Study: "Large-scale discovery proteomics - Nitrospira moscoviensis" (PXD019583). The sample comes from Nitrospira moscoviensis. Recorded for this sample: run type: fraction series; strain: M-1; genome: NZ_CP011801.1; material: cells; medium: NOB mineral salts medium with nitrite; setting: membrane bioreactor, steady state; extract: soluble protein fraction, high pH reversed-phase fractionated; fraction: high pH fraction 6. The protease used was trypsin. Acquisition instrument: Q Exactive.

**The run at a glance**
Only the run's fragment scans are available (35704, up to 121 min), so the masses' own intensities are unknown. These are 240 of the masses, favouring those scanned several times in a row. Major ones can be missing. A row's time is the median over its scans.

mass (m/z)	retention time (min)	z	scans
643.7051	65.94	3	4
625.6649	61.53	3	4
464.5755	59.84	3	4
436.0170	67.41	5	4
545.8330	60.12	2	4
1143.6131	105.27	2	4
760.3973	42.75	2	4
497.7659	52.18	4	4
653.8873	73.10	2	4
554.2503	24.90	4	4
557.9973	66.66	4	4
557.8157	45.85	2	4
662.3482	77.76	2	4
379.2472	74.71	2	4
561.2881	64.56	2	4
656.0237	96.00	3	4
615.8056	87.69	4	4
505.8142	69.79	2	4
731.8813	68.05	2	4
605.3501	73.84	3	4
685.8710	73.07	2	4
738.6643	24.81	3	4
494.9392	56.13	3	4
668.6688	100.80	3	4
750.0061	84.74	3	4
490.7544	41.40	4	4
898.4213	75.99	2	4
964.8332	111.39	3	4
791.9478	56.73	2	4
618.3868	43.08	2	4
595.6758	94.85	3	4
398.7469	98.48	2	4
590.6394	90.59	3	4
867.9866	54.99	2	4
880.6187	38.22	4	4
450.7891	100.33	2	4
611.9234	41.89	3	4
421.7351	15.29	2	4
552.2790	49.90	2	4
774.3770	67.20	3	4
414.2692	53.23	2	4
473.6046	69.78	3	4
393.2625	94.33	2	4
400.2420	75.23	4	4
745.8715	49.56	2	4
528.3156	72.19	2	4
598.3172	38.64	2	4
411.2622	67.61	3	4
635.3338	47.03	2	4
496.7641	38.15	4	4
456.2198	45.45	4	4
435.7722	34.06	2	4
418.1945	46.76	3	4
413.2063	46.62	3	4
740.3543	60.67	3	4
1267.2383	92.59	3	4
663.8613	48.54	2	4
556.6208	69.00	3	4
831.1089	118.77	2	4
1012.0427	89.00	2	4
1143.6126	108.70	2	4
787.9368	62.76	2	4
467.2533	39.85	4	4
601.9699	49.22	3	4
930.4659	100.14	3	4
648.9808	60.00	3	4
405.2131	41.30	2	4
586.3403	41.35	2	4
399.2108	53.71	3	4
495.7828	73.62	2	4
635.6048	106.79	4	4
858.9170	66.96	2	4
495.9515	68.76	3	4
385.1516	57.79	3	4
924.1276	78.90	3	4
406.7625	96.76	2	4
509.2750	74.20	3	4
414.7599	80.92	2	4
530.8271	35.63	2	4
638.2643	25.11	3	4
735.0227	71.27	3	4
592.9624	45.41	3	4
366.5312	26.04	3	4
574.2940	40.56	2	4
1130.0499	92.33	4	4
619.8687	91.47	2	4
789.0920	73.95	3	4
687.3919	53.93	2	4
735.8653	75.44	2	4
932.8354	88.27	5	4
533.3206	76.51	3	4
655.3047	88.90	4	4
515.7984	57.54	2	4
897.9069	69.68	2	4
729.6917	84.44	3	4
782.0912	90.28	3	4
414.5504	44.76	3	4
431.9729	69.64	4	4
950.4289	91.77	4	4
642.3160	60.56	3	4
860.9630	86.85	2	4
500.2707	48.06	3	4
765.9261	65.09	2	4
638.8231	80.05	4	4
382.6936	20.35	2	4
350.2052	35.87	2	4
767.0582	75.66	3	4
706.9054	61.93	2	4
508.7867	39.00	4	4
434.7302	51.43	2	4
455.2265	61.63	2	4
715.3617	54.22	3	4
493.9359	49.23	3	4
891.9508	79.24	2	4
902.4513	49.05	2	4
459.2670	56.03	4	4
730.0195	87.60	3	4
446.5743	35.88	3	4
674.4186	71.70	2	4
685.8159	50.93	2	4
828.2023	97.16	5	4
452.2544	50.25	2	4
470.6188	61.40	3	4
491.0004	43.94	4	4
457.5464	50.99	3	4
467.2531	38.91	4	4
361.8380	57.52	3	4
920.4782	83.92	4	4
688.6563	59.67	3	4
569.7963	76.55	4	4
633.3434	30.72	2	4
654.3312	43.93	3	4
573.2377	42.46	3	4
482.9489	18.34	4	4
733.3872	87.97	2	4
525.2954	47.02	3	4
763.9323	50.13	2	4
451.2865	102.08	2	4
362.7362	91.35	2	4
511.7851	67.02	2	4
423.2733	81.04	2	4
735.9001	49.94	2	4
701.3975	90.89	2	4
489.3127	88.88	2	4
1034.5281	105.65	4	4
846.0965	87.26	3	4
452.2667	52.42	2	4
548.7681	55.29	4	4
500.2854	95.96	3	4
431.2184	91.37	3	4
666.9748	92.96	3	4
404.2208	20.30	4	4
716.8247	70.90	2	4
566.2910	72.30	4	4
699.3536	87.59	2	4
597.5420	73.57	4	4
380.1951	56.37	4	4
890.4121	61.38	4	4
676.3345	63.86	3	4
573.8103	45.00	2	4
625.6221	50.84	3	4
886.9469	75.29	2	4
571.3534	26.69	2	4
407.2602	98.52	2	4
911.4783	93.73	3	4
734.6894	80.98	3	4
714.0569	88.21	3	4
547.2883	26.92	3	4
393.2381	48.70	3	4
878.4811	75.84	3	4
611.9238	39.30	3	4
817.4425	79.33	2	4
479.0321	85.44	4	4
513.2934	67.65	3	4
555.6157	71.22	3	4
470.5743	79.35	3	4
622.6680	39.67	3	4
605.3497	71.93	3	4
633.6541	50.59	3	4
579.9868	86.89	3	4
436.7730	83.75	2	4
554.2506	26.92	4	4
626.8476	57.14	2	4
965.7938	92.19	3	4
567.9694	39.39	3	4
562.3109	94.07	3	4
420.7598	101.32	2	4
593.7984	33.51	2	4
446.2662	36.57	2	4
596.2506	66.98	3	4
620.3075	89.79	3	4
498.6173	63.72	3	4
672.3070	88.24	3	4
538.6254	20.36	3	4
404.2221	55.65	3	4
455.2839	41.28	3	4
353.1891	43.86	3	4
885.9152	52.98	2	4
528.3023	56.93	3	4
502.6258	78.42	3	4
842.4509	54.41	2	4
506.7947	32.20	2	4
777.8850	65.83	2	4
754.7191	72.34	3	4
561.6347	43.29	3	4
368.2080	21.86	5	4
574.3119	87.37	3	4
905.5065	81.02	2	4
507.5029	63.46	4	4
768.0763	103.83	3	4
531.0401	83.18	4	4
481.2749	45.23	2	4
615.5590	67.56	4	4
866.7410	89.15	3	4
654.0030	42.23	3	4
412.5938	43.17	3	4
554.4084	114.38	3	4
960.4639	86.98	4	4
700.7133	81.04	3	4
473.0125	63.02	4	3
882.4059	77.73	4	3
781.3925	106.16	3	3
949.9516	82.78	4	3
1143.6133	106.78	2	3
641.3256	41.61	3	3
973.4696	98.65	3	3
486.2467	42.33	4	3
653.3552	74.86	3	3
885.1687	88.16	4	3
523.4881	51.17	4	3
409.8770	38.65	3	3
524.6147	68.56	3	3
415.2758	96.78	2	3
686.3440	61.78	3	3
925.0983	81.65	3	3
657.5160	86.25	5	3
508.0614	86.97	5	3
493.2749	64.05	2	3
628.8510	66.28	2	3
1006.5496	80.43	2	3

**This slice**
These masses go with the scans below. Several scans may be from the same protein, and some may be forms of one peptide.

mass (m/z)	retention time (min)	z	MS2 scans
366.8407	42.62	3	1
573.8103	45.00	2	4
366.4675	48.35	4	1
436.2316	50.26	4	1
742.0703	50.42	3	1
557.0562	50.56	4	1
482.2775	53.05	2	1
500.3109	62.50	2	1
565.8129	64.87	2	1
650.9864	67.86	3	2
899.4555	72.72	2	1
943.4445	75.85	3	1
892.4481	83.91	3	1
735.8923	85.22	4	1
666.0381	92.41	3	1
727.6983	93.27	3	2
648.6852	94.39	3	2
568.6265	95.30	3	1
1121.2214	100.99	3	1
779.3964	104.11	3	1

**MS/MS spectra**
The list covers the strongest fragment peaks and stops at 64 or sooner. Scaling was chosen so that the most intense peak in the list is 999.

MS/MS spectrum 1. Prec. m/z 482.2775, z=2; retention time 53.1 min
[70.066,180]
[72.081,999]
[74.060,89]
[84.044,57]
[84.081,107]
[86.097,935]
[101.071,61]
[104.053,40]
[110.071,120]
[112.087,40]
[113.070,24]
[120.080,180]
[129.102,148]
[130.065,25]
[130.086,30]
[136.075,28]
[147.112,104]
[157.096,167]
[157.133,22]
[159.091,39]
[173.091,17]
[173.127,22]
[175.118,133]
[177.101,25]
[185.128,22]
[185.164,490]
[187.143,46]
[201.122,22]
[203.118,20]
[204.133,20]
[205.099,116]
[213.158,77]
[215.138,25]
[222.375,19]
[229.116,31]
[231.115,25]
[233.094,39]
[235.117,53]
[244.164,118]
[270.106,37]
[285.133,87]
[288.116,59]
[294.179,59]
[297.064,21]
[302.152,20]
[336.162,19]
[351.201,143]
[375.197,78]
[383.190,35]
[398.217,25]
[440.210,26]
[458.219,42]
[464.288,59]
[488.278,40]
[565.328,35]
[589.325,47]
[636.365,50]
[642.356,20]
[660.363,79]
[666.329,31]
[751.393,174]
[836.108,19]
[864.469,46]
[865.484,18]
Suggested sequence: VLDATLGFK, probability 99%
Source protein: PD-(D/E)XK endonuclease-like domain-containing protein (NITMOv2_2265, A0A0K2GCJ3)
Assignments: imm. V at 72.08, imm. L/I at 86.10, a2 at 185.16, imm. F at 120.08, y7 at 751.39, y1-H2O at 129.10, y3 at 351.20, imm. K-NH3 at 84.08, y1 at 147.11, imm. T at 74.06, b2 at 213.16, internal DAT at 288.12, y2 at 294.18, y4 at 464.29, y6 at 636.37, internal TL-CO at 187.14, y8 at 864.47, internal DAT-H2O at 270.11, y5 at 565.33, internal LD at 229.12, y1-NH3 at 130.09, internal TL at 215.14, internal LD-CO at 201.12, internal AT at 173.09
Further peaks fit a co-eluting peptide: FHLGQTVATIAER [z=3] - y1 at 175.12, b2 at 285.13, y3 at 375.20, b3 at 398.22, y4 at 488.28, y5 at 589.33, y6 at 660.36

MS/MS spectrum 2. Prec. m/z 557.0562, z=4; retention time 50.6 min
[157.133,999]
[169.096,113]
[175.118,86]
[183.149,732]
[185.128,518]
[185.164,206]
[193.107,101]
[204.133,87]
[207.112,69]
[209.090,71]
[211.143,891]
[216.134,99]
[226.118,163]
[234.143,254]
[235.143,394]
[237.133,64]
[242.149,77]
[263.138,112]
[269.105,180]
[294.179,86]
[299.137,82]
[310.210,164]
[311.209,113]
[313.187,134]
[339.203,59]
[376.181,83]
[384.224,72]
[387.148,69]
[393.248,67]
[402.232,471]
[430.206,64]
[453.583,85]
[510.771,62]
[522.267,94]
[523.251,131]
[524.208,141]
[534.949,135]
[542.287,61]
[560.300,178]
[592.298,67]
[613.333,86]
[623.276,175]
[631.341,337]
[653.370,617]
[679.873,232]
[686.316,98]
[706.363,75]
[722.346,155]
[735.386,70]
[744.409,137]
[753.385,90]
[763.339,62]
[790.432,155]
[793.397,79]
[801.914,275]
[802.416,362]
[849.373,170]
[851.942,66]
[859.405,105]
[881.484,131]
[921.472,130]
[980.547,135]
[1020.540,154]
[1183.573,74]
Suggested sequence: AIQPLVPSSDHVVHLAGTPASK isolated at M+1, probability 90%
Source protein: PD-(D/E)XK endonuclease-like domain-containing protein (NITMOv2_2265, A0A0K2GCJ3)
Assignments: a2 at 157.13, b2 at 185.13, y4 at 402.23, y16++ isotope at 802.42, y7 at 631.34, y16++ at 801.91, y2 at 234.14, y6 at 560.30, internal PSSDHV at 623.28, internal PLV at 310.21, y20++ at 1020.54, internal PSSDH at 524.21, y16+++ at 534.95, y10 at 980.55, b3 at 313.19, y9 at 881.48, y4-NH3++ at 193.11, y2-H2O at 216.13, y15++ at 753.39, y7-H2O at 613.33, y16-NH3++ at 793.40, internal LAG at 242.15, y4-H2O at 384.22, internal PSSD at 387.15, y20++++ at 510.77, y6-H2O at 542.29, internal IQP at 339.20

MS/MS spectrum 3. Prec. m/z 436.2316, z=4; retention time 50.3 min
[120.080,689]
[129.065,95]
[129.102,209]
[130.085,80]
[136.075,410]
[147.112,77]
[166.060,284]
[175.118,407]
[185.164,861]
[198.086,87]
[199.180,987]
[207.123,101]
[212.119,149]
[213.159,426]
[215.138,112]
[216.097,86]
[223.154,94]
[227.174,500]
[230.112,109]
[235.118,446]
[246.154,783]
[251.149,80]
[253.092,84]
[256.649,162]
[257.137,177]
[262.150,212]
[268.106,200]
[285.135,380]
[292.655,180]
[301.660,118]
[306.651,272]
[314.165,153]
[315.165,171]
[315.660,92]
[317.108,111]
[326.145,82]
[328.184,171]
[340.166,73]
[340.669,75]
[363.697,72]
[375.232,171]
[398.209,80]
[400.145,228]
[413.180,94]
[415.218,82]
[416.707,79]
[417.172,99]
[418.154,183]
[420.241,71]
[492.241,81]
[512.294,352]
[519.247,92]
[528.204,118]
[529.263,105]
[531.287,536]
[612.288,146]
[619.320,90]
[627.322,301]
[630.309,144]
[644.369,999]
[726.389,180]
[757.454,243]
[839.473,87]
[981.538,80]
Suggested sequence: FHPHLEAALVDHISR, probability 99%
Source protein: PD-(D/E)XK endonuclease-like domain-containing protein (NITMOv2_2265, A0A0K2GCJ3)
Assignments: imm. F at 120.08, y1 at 175.12, b2 at 285.14, y4 at 512.29, y5 at 627.32, y2 at 262.15, y6 at 726.39, a2 at 257.14, y3 at 375.23, internal LVD at 328.18, y4++ at 256.65, y5++ at 314.17, b4 at 519.25, internal PHLEAA at 619.32, y7 at 839.47, y9 at 981.54, b7++ at 416.71, y6++ at 363.70, y7++ at 420.24

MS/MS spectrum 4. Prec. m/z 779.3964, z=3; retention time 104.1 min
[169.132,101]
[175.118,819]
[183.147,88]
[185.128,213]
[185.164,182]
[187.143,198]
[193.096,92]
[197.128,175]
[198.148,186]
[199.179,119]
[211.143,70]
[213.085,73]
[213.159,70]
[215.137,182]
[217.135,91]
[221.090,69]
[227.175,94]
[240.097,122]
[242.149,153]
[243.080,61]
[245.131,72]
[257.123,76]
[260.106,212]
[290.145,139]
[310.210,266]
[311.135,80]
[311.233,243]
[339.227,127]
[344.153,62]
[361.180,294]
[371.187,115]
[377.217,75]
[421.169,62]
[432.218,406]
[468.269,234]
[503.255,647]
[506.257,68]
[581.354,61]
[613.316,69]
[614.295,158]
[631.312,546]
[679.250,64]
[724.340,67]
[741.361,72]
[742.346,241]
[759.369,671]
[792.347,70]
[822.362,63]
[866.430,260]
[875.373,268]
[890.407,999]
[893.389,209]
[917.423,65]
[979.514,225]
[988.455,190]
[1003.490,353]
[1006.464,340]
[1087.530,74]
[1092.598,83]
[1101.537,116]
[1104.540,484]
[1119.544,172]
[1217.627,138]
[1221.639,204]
Suggested sequence: LAGYEEETLLLTLMQQAAADR, probability 99%
Source protein: PD-(D/E)XK endonuclease-like domain-containing protein (NITMOv2_2265, A0A0K2GCJ3)
Assignments: y8 at 890.41, y1 at 175.12, y7 at 759.37, y5 at 503.26, y6 at 631.31, y10 at 1104.54, y4 at 432.22, y9 at 1003.49, b9 at 1006.46, y3 at 361.18, b8-H2O at 875.37, y7-NH3 at 742.35, b2 at 185.13, internal MQ at 260.11, b8 at 893.39, internal TL-CO at 187.14, b9-H2O at 988.46, internal TL at 215.14, internal TL-H2O at 197.13, b10 at 1119.54, y6-NH3 at 614.30, b3 at 242.15, y2 at 290.15, y11 at 1217.63, internal LL-CO at 199.18, b10-H2O at 1101.54, y7-H2O++ at 371.19, internal LL at 227.18, internal GY-CO at 193.10, internal LM-CO at 217.14, internal QQ at 257.12, y10-NH3 at 1087.53, internal LM at 245.13, y7-H2O at 741.36, b7 at 792.35, internal GY at 221.09, internal AGYE at 421.17, y3-NH3 at 344.15

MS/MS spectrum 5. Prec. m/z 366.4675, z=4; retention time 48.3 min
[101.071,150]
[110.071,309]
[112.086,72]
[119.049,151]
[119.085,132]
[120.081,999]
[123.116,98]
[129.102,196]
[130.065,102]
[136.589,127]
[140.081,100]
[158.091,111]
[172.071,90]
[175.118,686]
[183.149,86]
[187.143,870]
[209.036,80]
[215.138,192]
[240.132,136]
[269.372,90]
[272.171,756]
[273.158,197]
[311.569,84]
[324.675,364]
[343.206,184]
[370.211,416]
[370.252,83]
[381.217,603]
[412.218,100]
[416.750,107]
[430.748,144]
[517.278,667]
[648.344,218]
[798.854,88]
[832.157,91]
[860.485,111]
Suggested sequence: KPADVHLVFLAPR, probability 99%
Source protein: PD-(D/E)XK endonuclease-like domain-containing protein (NITMOv2_2265, A0A0K2GCJ3)
Assignments: imm. F at 120.08, y2 at 272.17, y1 at 175.12, b7++ at 381.22, b6++ at 324.68, imm. H at 110.07, b6 at 648.34, y3 at 343.21, b8++ at 430.75, y2++ at 136.59, b8 at 860.49, y1-NH3 at 158.09, b4 at 412.22, imm. R-NH3 at 112.09

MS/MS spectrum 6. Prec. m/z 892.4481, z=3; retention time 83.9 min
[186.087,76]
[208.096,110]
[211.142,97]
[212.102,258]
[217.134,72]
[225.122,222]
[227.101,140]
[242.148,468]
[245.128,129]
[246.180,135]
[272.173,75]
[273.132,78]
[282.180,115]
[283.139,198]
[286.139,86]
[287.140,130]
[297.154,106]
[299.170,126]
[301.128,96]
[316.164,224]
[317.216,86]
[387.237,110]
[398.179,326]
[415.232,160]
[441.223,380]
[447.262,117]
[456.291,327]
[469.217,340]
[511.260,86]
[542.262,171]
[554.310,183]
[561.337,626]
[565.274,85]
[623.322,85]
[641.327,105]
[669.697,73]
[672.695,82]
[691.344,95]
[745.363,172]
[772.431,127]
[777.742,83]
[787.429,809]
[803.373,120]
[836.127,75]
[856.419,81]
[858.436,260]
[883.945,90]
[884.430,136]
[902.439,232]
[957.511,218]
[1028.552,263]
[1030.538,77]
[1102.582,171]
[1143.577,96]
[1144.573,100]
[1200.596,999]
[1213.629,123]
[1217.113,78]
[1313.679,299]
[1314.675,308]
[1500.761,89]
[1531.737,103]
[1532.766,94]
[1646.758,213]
Suggested sequence: IQGTGTTTFHVN[Deamidated]GGSISLDPEPFAVK isolated at M+1, probability 90%
Source protein: Uncharacterized protein (NITMOv2_4834, A0A0K2GKQ2)
Assignments: y7 at 787.43, y5 at 561.34, b2 at 242.15, internal PFA at 316.16, b2-NH3 at 225.12, internal PEPFA at 542.26, y10 at 1102.58, internal PFAV at 415.23, y2 at 246.18, b3 at 299.17, y4-NH3 at 447.26, b7-H2O at 641.33, y15 at 1531.74, b11 isotope at 1144.57, b11 at 1143.58, y3 at 317.22

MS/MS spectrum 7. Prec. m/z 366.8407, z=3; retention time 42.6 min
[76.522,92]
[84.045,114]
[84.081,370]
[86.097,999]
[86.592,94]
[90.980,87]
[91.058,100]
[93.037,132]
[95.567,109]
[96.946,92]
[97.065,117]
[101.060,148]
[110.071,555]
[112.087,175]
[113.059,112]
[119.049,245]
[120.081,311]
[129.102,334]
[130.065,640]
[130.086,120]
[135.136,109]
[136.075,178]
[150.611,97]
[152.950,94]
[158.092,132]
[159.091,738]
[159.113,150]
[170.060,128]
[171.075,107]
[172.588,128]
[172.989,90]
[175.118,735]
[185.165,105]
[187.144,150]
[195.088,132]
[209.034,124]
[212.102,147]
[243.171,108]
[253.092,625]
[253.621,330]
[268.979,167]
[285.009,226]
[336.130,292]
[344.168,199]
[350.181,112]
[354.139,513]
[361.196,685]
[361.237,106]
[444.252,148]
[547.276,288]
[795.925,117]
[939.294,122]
Suggested sequence: DHTPTWWR, probability 99%
Source protein: PD-(D/E)XK endonuclease-like domain-containing protein (NITMOv2_2265, A0A0K2GCJ3)
Assignments: imm. W at 159.09, y1 at 175.12, y2 at 361.20, b2 at 253.09, imm. H at 110.07, b3 at 354.14, b3-H2O at 336.13, y3 at 547.28, y2-NH3 at 344.17, imm. R-NH3 at 112.09, y1-NH3 at 158.09, y2-NH3++ at 172.59

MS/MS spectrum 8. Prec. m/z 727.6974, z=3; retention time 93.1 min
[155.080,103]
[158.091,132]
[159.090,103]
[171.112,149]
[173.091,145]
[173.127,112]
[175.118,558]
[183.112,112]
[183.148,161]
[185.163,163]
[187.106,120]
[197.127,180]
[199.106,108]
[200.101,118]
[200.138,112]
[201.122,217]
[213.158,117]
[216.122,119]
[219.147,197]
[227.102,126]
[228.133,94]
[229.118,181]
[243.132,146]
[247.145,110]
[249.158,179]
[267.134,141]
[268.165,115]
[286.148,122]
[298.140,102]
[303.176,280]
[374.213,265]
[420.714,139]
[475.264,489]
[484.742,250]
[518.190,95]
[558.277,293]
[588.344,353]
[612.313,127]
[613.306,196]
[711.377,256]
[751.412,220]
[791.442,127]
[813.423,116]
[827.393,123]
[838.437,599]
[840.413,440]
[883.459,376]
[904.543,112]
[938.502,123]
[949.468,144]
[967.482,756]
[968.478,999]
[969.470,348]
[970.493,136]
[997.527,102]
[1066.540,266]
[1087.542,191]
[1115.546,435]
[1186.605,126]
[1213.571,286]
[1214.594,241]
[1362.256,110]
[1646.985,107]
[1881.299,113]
Suggested sequence: SAARPEVEQFVESYLTAAGR, probability 99%
Source protein: Phosphate-binding protein (sphX, A0A0K2GJR8)
Assignments: b9 at 968.48, y9 at 967.48, y8 at 838.44, y1 at 175.12, y5 at 475.26, b8 at 840.41, b10 at 1115.55, y6 at 588.34, b10++ at 558.28, y3 at 303.18, y10 at 1066.54, y4 at 374.21, b7 at 711.38, b9++ at 484.74, b11 at 1214.59, y7 at 751.41, internal EV-CO at 201.12, internal FV-CO at 219.15, internal EV at 229.12, internal TA at 173.09, y9-H2O at 949.47, b8++ at 420.71, y1-NH3 at 158.09, b6 at 612.31, internal PE at 227.10, y3-NH3 at 286.15, internal AAG at 200.10, internal FV at 247.15, internal PE-CO at 199.11, internal TA-H2O at 155.08, b6-NH3++ at 298.14

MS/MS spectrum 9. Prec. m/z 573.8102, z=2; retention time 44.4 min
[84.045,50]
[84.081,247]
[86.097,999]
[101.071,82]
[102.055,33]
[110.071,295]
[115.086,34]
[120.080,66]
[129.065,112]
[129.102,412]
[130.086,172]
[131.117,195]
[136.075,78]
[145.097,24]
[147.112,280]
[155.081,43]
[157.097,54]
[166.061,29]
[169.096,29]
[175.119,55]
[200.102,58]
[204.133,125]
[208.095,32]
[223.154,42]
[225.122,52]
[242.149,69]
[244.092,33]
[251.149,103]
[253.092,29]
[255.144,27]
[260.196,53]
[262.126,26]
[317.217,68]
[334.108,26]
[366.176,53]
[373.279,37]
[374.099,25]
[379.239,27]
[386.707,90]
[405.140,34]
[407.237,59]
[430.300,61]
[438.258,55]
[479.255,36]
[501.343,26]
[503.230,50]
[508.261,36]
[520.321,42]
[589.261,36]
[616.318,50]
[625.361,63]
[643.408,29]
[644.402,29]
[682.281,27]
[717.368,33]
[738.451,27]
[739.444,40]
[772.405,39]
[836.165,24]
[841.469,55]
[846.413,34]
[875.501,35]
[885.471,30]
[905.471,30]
Suggested sequence: LQDM[Oxidation]AAALLGK, probability 99%
Source protein: L-allo-threonine aldolase (ltaA, A0A0K2GAZ3)
Assignments: imm. L/I at 86.10, y1-H2O at 129.10, y1 at 147.11, imm. K-NH3 at 84.08, y1-NH3 at 130.09, y2 at 204.13, imm. Q at 101.07, b2 at 242.15, y3 at 317.22, y4 at 430.30, y9-CH4SO at 841.47, b2-NH3 at 225.12, imm. Q-NH3 at 84.05, y10-H2O++ at 508.26, internal DM[Oxidation]AA at 405.14, y9 at 905.47, y7 at 643.41, y5 at 501.34
Further peaks fit a co-eluting peptide: GVIHLHDLLK [z=2] - b2 at 157.10, y2 at 260.20, y3 at 373.28, b4 at 407.24, b5 at 520.32, y5 at 625.36, y6 at 738.45, b7 at 772.41, y7 at 875.50

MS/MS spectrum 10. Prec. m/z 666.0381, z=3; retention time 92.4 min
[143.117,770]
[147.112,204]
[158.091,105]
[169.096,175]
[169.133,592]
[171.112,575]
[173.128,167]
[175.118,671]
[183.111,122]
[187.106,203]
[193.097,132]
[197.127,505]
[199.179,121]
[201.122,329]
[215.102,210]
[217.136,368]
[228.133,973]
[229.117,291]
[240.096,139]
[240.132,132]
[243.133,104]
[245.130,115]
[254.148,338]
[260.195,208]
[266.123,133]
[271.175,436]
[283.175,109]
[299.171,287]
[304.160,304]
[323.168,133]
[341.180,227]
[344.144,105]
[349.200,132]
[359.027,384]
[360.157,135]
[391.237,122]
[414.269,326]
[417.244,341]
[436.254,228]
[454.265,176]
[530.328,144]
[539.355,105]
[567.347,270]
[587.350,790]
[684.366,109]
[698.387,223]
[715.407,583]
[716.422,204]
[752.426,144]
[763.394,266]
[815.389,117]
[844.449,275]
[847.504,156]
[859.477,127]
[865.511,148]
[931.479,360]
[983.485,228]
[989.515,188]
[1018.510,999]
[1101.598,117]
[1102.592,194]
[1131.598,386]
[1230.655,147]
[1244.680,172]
Suggested sequence: GLGAPVGSLLISSEQGLIER, probability 99%
Source protein: L-allo-threonine aldolase (ltaA, A0A0K2GAZ3)
Assignments: y9 at 1018.51, b3 at 228.13, y5 at 587.35, a2 at 143.12, y1 at 175.12, internal PV-CO at 169.13, y6 at 715.41, b2 at 171.11, internal PV at 197.13, a4 at 271.18, y10 at 1131.60, y8 at 931.48, y3 at 417.24, internal PVG at 254.15, internal SL at 201.12, y2 at 304.16, b4 at 299.17, y7 at 844.45, internal PVGSLL at 567.35, internal PVGS at 341.18, y6-NH3 at 698.39, internal PVGSL at 454.27, internal AP at 169.10, y11 at 1244.68, internal SL-CO at 173.13, b10-H2O at 847.50, b10 at 865.51, y4 at 530.33, b9 at 752.43, y6-H2O++ at 349.20, internal SL-H2O at 183.11, y1-NH3 at 158.09, internal IE at 243.13
Further peaks fit a co-eluting peptide: MLDASSTFYGYSADVMLK [z=3] - y1 at 147.11, b2 at 245.13, y2 at 260.20, b3 at 360.16, y3 at 391.24, y7 at 763.39, y9 at 983.49

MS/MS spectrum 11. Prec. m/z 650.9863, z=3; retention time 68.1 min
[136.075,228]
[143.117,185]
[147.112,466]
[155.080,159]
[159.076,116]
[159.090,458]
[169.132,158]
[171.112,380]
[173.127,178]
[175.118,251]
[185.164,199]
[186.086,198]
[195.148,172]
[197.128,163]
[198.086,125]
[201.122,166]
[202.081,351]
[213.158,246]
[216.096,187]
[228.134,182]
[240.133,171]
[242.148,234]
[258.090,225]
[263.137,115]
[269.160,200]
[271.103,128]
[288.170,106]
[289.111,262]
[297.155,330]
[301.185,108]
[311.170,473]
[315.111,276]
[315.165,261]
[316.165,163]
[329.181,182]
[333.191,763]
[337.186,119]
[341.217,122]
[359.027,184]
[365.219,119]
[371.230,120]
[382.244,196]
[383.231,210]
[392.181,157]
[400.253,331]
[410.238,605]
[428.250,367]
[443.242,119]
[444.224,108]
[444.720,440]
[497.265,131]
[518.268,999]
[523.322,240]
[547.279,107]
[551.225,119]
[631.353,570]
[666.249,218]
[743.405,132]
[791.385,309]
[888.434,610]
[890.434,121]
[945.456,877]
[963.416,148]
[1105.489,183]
Suggested sequence: AAVVIM[Oxidation]TGGLGPTVDDC[Carbamidomethyl]TR isolated at M+2, probability 85%
Source protein: CinA-like protein (cinA, A0A0K2GDC1)
Assignments: y1 at 175.12, b3 at 242.15, y5 at 666.25, y8 at 963.42, b4 at 341.22, y4 at 551.23

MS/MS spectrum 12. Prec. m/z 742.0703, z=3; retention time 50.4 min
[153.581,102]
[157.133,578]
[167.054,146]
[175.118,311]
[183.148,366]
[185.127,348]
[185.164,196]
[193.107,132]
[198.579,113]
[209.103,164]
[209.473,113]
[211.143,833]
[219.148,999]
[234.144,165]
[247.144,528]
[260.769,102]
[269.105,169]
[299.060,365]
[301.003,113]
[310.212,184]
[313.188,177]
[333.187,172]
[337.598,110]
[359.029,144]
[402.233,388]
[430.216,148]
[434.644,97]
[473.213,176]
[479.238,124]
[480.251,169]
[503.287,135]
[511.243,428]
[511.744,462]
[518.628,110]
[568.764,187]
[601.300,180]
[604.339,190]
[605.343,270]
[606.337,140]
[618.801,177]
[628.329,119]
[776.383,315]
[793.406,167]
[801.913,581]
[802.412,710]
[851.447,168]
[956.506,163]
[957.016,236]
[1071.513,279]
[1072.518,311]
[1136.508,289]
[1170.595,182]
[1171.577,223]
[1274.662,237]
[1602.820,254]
Suggested sequence: AIQPLVPSSDHVVHLAGTPASK, probability 90%
Source protein: PD-(D/E)XK endonuclease-like domain-containing protein (NITMOv2_2265, A0A0K2GCJ3)
Assignments: y16++ isotope at 802.41, y16++ at 801.91, a2 at 157.13, y4 at 402.23, b2 at 185.13, y16 at 1602.82, internal PLV at 310.21, b3 at 313.19, y17++ at 851.45, y16-NH3++ at 793.41, y2 at 234.14, y4-NH3++ at 193.11

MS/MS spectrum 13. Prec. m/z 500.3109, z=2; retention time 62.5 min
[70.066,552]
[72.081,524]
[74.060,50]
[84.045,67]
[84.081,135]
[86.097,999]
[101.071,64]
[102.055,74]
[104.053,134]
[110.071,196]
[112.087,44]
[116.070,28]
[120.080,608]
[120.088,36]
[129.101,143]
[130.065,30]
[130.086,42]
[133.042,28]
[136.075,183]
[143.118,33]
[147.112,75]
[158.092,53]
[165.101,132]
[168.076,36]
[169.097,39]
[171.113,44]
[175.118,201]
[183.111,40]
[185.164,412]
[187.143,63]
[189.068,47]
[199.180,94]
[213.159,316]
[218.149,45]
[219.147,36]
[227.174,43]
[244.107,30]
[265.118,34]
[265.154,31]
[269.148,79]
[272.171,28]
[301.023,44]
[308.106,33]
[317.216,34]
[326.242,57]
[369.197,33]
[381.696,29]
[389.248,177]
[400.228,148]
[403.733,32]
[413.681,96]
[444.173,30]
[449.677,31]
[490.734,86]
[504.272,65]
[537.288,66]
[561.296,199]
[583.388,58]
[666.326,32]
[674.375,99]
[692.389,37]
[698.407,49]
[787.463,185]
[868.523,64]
Suggested sequence: unknown

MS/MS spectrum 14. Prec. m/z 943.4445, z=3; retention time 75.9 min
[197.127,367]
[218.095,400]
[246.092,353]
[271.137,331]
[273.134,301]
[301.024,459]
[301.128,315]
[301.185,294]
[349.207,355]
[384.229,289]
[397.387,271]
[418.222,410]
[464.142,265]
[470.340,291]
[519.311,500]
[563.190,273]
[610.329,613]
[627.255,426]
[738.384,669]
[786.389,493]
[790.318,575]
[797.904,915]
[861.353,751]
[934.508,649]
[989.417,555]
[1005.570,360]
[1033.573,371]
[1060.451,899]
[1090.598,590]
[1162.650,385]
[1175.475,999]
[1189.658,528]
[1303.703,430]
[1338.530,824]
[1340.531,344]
Suggested sequence: LNRPEQPVVGVNWYDAQAYC[Carbamidomethyl]EYR isolated at M+1, probability 99%
Source protein: Sulfatase-modifying factor enzyme-like domain-containing protein (NITMOv2_0133, A0A0K2G6K2)
Assignments: y9 at 1175.48, y8 at 1060.45, y10 at 1338.53, y6 at 861.35, b6 at 738.38, b8 at 934.51, b5 at 610.33, b10 at 1090.60, y5 at 790.32, y7 at 989.42, b11 at 1189.66, b12 at 1303.70, y4 at 627.26, b7++ at 418.22, b9 at 1033.57, internal PV at 197.13, internal GVN at 271.14, internal NW at 301.13, internal NW-CO at 273.13, b3 at 384.23

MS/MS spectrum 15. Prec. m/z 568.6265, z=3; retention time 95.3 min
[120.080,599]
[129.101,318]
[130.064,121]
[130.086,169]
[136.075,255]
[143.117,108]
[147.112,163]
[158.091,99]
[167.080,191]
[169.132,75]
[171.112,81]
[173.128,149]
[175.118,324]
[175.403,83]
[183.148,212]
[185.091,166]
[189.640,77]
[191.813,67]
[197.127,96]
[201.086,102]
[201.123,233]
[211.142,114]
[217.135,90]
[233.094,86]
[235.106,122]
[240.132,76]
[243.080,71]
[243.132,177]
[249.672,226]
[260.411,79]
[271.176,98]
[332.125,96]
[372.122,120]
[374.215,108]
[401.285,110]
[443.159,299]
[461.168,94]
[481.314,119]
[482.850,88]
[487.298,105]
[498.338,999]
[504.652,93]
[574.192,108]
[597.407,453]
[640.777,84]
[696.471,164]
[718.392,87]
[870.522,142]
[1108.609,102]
Suggested sequence: EMEAMLESSVVPLLR, probability 90%
Source protein: CinA-like protein (cinA, A0A0K2GDC1)
Assignments: y4 at 498.34, y5 at 597.41, y1 at 175.12, b4-H2O at 443.16, y4++ at 249.67, internal PL-CO at 183.15, internal LE at 243.13, y6 at 696.47, b3-H2O at 372.12, y4-NH3 at 481.31, internal PL at 211.14, y3 at 401.29, b5-H2O at 574.19, internal EA at 201.09, y1-NH3 at 158.09, y2-NH3 at 271.18, internal VP at 197.13, internal MEA at 332.13, b4 at 461.17, a2 at 233.09, internal VP-CO at 169.13, b2-H2O at 243.08

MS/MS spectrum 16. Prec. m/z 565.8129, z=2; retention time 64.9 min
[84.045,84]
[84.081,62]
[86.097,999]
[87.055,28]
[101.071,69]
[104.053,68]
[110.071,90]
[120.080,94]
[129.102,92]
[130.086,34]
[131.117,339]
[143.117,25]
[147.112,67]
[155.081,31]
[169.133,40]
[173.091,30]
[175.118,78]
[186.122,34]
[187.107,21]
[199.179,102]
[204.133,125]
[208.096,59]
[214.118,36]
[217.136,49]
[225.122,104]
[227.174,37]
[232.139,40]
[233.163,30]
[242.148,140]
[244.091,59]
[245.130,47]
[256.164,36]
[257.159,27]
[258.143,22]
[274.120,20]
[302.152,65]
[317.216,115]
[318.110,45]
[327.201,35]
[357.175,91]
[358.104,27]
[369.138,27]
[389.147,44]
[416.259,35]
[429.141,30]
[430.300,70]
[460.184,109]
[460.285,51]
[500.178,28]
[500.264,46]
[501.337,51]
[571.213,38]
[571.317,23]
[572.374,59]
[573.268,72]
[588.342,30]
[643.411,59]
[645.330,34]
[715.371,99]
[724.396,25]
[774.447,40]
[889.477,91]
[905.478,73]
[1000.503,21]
Against scan 9, this peptide measures about 15.99 Da lighter. Recurring here: scan 9's b2, y1, y2, y3, y4, y5 and y7. Moved by the same mass: scan 9's y9 to 889.48.
Suggested sequence: LQDMAAALLGK, probability 99%
Source protein: L-allo-threonine aldolase (ltaA, A0A0K2GAZ3)
Assignments: imm. L/I at 86.10, b2 at 242.15, y2 at 204.13, y3 at 317.22, b2-NH3 at 225.12, internal LL-CO at 199.18, y1-H2O at 129.10, y9 at 889.48, b3 at 357.18, imm. Q-NH3 at 84.05, y4 at 430.30, imm. Q at 101.07, imm. M at 104.05, y1 at 147.11, imm. K-NH3 at 84.08, internal QD at 244.09, y6 at 572.37, y7 at 643.41, y5 at 501.34, y10-H2O++ at 500.26, internal DMA at 318.11, internal DMAA at 389.15, y8 at 774.45, internal LL at 227.17, internal AAA at 214.12, internal AAL at 256.16, internal AAAL at 327.20, y2-H2O at 186.12, y1-NH3 at 130.09, y10-NH3 at 1000.50, y2-NH3 at 187.11, internal MAA at 274.12

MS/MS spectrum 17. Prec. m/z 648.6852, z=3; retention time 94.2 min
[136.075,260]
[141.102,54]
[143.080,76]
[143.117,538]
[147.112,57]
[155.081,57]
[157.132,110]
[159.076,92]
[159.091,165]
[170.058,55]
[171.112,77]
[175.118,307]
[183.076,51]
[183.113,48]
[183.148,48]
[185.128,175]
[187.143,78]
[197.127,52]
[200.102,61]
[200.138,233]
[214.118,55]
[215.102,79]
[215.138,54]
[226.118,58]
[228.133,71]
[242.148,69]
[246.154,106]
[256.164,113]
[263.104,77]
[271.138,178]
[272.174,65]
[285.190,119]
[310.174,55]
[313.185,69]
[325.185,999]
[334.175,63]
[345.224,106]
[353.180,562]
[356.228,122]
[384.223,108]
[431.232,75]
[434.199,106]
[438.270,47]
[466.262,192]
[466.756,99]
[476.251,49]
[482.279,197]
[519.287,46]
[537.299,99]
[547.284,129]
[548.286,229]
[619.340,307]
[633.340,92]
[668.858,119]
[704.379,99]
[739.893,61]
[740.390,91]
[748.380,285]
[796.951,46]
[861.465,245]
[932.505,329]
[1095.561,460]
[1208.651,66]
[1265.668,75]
Suggested sequence: [Gln->pyro-Glu]-QAGILAAAGIYALEHHVAR, probability 99%
Source protein: L-allo-threonine aldolase (ltaA, A0A0K2GAZ3)
Assignments: a4 at 325.19, b4 at 353.18, internal GI-CO at 143.12, y9 at 1095.56, y8 at 932.51, y1 at 175.12, y5 at 619.34, y6 at 748.38, imm. Y at 136.08, y7 at 861.47, y9++ at 548.29, y4 at 482.28, b5 at 466.26, internal AAAG at 271.14, internal LA at 185.13, y12++ at 668.86, internal LAA at 256.16, internal LA-CO at 157.13, y2 at 246.15, y3 at 345.22, y8++ at 466.76, y13++ at 704.38, b6 at 537.30, y11++ at 633.34, y14++ isotope at 740.39, internal GI at 171.11, internal AA at 143.08, y11 at 1265.67, y7++ at 431.23, internal AGI at 242.15, internal AAGI at 313.19, y10 at 1208.65, internal GIY at 334.18, internal AAG at 200.10, y14++ at 739.89, a2 at 155.08, internal AAA at 214.12, y5++ at 310.17, b2 at 183.08, a5 at 438.27, b6-H2O at 519.29

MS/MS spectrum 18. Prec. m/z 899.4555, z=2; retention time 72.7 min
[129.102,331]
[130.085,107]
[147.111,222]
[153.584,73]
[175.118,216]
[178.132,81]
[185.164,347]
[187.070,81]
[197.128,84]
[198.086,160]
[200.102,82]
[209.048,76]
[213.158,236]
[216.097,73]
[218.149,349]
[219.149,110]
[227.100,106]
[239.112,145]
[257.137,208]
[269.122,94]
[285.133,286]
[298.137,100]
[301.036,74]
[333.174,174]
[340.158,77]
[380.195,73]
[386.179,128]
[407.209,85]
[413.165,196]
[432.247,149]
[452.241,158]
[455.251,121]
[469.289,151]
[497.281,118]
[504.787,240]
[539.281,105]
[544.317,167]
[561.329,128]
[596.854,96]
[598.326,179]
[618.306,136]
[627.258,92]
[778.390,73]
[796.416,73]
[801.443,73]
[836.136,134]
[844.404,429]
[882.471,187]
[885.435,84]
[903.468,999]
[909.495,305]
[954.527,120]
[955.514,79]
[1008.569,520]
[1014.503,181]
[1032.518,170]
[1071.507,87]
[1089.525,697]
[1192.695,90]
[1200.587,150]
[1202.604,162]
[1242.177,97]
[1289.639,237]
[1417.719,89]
Suggested sequence: LVFHTWGLPEADVDAK, probability 99%
Source protein: CinA-like protein (cinA, A0A0K2GDC1)
Assignments: y8 at 844.40, y2 at 218.15, a2 at 185.16, y1-H2O at 129.10, b2 at 213.16, y1 at 147.11, internal PEAD at 413.17, y10 at 1014.50, b5 at 598.33, y3 at 333.17, a4 at 469.29, y11 at 1200.59, y4 at 432.25, y6 at 618.31, internal FHT at 386.18, b8 at 954.53, b4 at 497.28, y1-NH3 at 130.09, internal PEA at 298.14, internal PEADVD at 627.26

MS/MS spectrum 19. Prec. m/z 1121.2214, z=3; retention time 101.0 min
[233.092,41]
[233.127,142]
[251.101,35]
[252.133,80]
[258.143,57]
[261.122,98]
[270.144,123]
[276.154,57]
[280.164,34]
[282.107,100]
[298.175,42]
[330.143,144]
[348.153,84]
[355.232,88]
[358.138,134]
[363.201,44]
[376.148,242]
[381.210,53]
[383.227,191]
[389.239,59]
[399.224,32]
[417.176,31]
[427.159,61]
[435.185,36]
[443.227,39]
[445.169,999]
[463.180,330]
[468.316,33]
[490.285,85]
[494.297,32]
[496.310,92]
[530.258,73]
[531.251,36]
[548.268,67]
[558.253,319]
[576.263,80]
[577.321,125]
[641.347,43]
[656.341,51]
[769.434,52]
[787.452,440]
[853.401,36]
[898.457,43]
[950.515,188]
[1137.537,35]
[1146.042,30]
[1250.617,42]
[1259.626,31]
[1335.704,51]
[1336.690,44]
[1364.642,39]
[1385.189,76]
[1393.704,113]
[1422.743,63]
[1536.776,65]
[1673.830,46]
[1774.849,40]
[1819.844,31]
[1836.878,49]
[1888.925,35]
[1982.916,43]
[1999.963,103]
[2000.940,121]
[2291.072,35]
Suggested sequence: DPYSIPTALIC[Carbamidomethyl]LENTHNSGGGTIYPLSTIEK, probability 99%
Source protein: L-allo-threonine aldolase (ltaA, A0A0K2GAZ3)
Assignments: b4-H2O at 445.17, y7 at 787.45, b4 at 463.18, b5-H2O at 558.25, b3 at 376.15, internal IPTA at 383.23, y8 at 950.52, internal PY-CO at 233.13, b3-H2O at 358.14, y5 at 577.32, internal PTA at 270.14, y19-NH3 at 2000.94, y26++ at 1393.70, y19-H2O at 1999.96, internal PY at 261.12, internal PTALI at 496.31, y4 at 490.29, a3 at 348.15, internal PTA-H2O at 252.13, b5 at 576.26, y26-NH3++ at 1385.19, a5 at 548.27, y15 at 1536.78, y14 at 1422.74, y3 at 389.24, y2-H2O at 258.14, y2 at 276.15, y7-H2O at 769.43, y13 at 1335.70, internal PTALIC[Carbamidomethyl] at 656.34, y16 at 1673.83, internal PLSTIE at 641.35, internal SIP at 298.18, y23-NH3++ at 1250.62, internal YS-H2O at 233.09, a4 at 435.19, y21 at 2291.07, y21-NH3++ at 1137.54, y18 at 1888.93, internal YS at 251.10, internal SIP-H2O at 280.16, internal SIPT at 399.22, y21++ at 1146.04

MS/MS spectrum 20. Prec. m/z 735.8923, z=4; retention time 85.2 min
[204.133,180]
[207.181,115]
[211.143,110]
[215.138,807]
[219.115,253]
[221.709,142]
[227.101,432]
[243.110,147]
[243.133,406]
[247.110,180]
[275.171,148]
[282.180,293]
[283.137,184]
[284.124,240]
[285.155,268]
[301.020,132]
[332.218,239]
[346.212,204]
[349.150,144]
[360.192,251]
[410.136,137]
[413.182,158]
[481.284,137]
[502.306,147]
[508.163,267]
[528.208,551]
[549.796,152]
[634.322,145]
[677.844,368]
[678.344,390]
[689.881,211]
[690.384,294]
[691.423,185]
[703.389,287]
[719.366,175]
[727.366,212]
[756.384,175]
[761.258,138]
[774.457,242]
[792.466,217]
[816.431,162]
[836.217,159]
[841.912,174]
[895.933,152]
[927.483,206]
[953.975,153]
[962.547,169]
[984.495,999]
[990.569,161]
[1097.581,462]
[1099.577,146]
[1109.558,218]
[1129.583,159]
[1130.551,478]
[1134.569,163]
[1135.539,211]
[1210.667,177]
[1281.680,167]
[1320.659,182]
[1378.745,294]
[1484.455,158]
Suggested sequence: LEPVRQPLTPEWDPALIGTVC[Carbamidomethyl]HAALR isolated at M+1, probability 90%
Source protein: PD-(D/E)XK endonuclease-like domain-containing protein (NITMOv2_2265, A0A0K2GCJ3)
Assignments: y9 at 984.50, a2 at 215.14, internal PEWD at 528.21, y10 at 1097.58, b2 at 243.13, y13 at 1378.75, y13++ isotope at 690.38, internal PAL at 282.18, internal DPA at 284.12, y6 at 727.37, y13++ at 689.88, y8 at 927.48, internal PVRQPL at 691.42, y11 at 1210.67, internal PEW at 413.18, internal PVRQ at 481.28

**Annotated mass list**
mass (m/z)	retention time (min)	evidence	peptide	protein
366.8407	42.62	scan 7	DHTPTWWR	PD-(D/E)XK endonuclease-like domain-containing protein (A0A0K2GCJ3)
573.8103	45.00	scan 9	LQDM[Oxidation]AAALLGK	ltaA
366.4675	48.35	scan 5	KPADVHLVFLAPR	PD-(D/E)XK endonuclease-like domain-containing protein (A0A0K2GCJ3)
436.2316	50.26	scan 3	FHPHLEAALVDHISR	PD-(D/E)XK endonuclease-like domain-containing protein (A0A0K2GCJ3)
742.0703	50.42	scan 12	AIQPLVPSSDHVVHLAGTPASK	PD-(D/E)XK endonuclease-like domain-containing protein (A0A0K2GCJ3)
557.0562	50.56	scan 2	AIQPLVPSSDHVVHLAGTPASK isolated at M+1	PD-(D/E)XK endonuclease-like domain-containing protein (A0A0K2GCJ3)
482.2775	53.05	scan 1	VLDATLGFK	PD-(D/E)XK endonuclease-like domain-containing protein (A0A0K2GCJ3)
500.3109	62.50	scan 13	no label	-
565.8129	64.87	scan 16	LQDMAAALLGK	ltaA
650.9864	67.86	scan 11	AAVVIM[Oxidation]TGGLGPTVDDC[Carbamidomethyl]TR isolated at M+2	cinA
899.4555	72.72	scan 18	LVFHTWGLPEADVDAK	cinA
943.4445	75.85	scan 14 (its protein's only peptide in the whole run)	LNRPEQPVVGVNWYDAQAYC[Carbamidomethyl]EYR isolated at M+1	Sulfatase-modifying factor enzyme-like domain-containing protein (A0A0K2G6K2) (rests on one peptide)
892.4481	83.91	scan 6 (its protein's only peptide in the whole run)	IQGTGTTTFHVN[Deamidated]GGSISLDPEPFAVK isolated at M+1	Uncharacterized protein (A0A0K2GKQ2) (rests on one peptide)
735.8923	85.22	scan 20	LEPVRQPLTPEWDPALIGTVC[Carbamidomethyl]HAALR isolated at M+1	PD-(D/E)XK endonuclease-like domain-containing protein (A0A0K2GCJ3)
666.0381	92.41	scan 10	GLGAPVGSLLISSEQGLIER	ltaA
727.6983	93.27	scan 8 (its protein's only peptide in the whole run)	SAARPEVEQFVESYLTAAGR	sphX (rests on one peptide)
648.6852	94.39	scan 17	[Gln->pyro-Glu]-QAGILAAAGIYALEHHVAR	ltaA
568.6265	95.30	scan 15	EMEAMLESSVVPLLR	cinA
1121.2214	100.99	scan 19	DPYSIPTALIC[Carbamidomethyl]LENTHNSGGGTIYPLSTIEK	ltaA
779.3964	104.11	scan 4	LAGYEEETLLLTLMQQAAADR	PD-(D/E)XK endonuclease-like domain-containing protein (A0A0K2GCJ3)

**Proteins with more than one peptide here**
- Scans 1, 2, 3, 4, 5, 7, 12 and 20: 7 peptides of PD-(D/E)XK endonuclease-like domain-containing protein (NITMOv2_2265, A0A0K2GCJ3). These scans cover residues 9-23, 249-270, 592-600, 605-625, 773-798, 960-972 and 1031-1038 of its 1059 residues.
- Scans 9, 10, 16, 17 and 19: 4 peptides of L-allo-threonine aldolase (ltaA, A0A0K2GAZ3). These scans cover residues 39-49, 123-153, 200-219 and 233-251 of its 343 residues.
- Scans 11, 15 and 18: 3 peptides of CinA-like protein (cinA, A0A0K2GDC1). These scans cover residues 70-88, 165-179 and 195-210 of its 430 residues.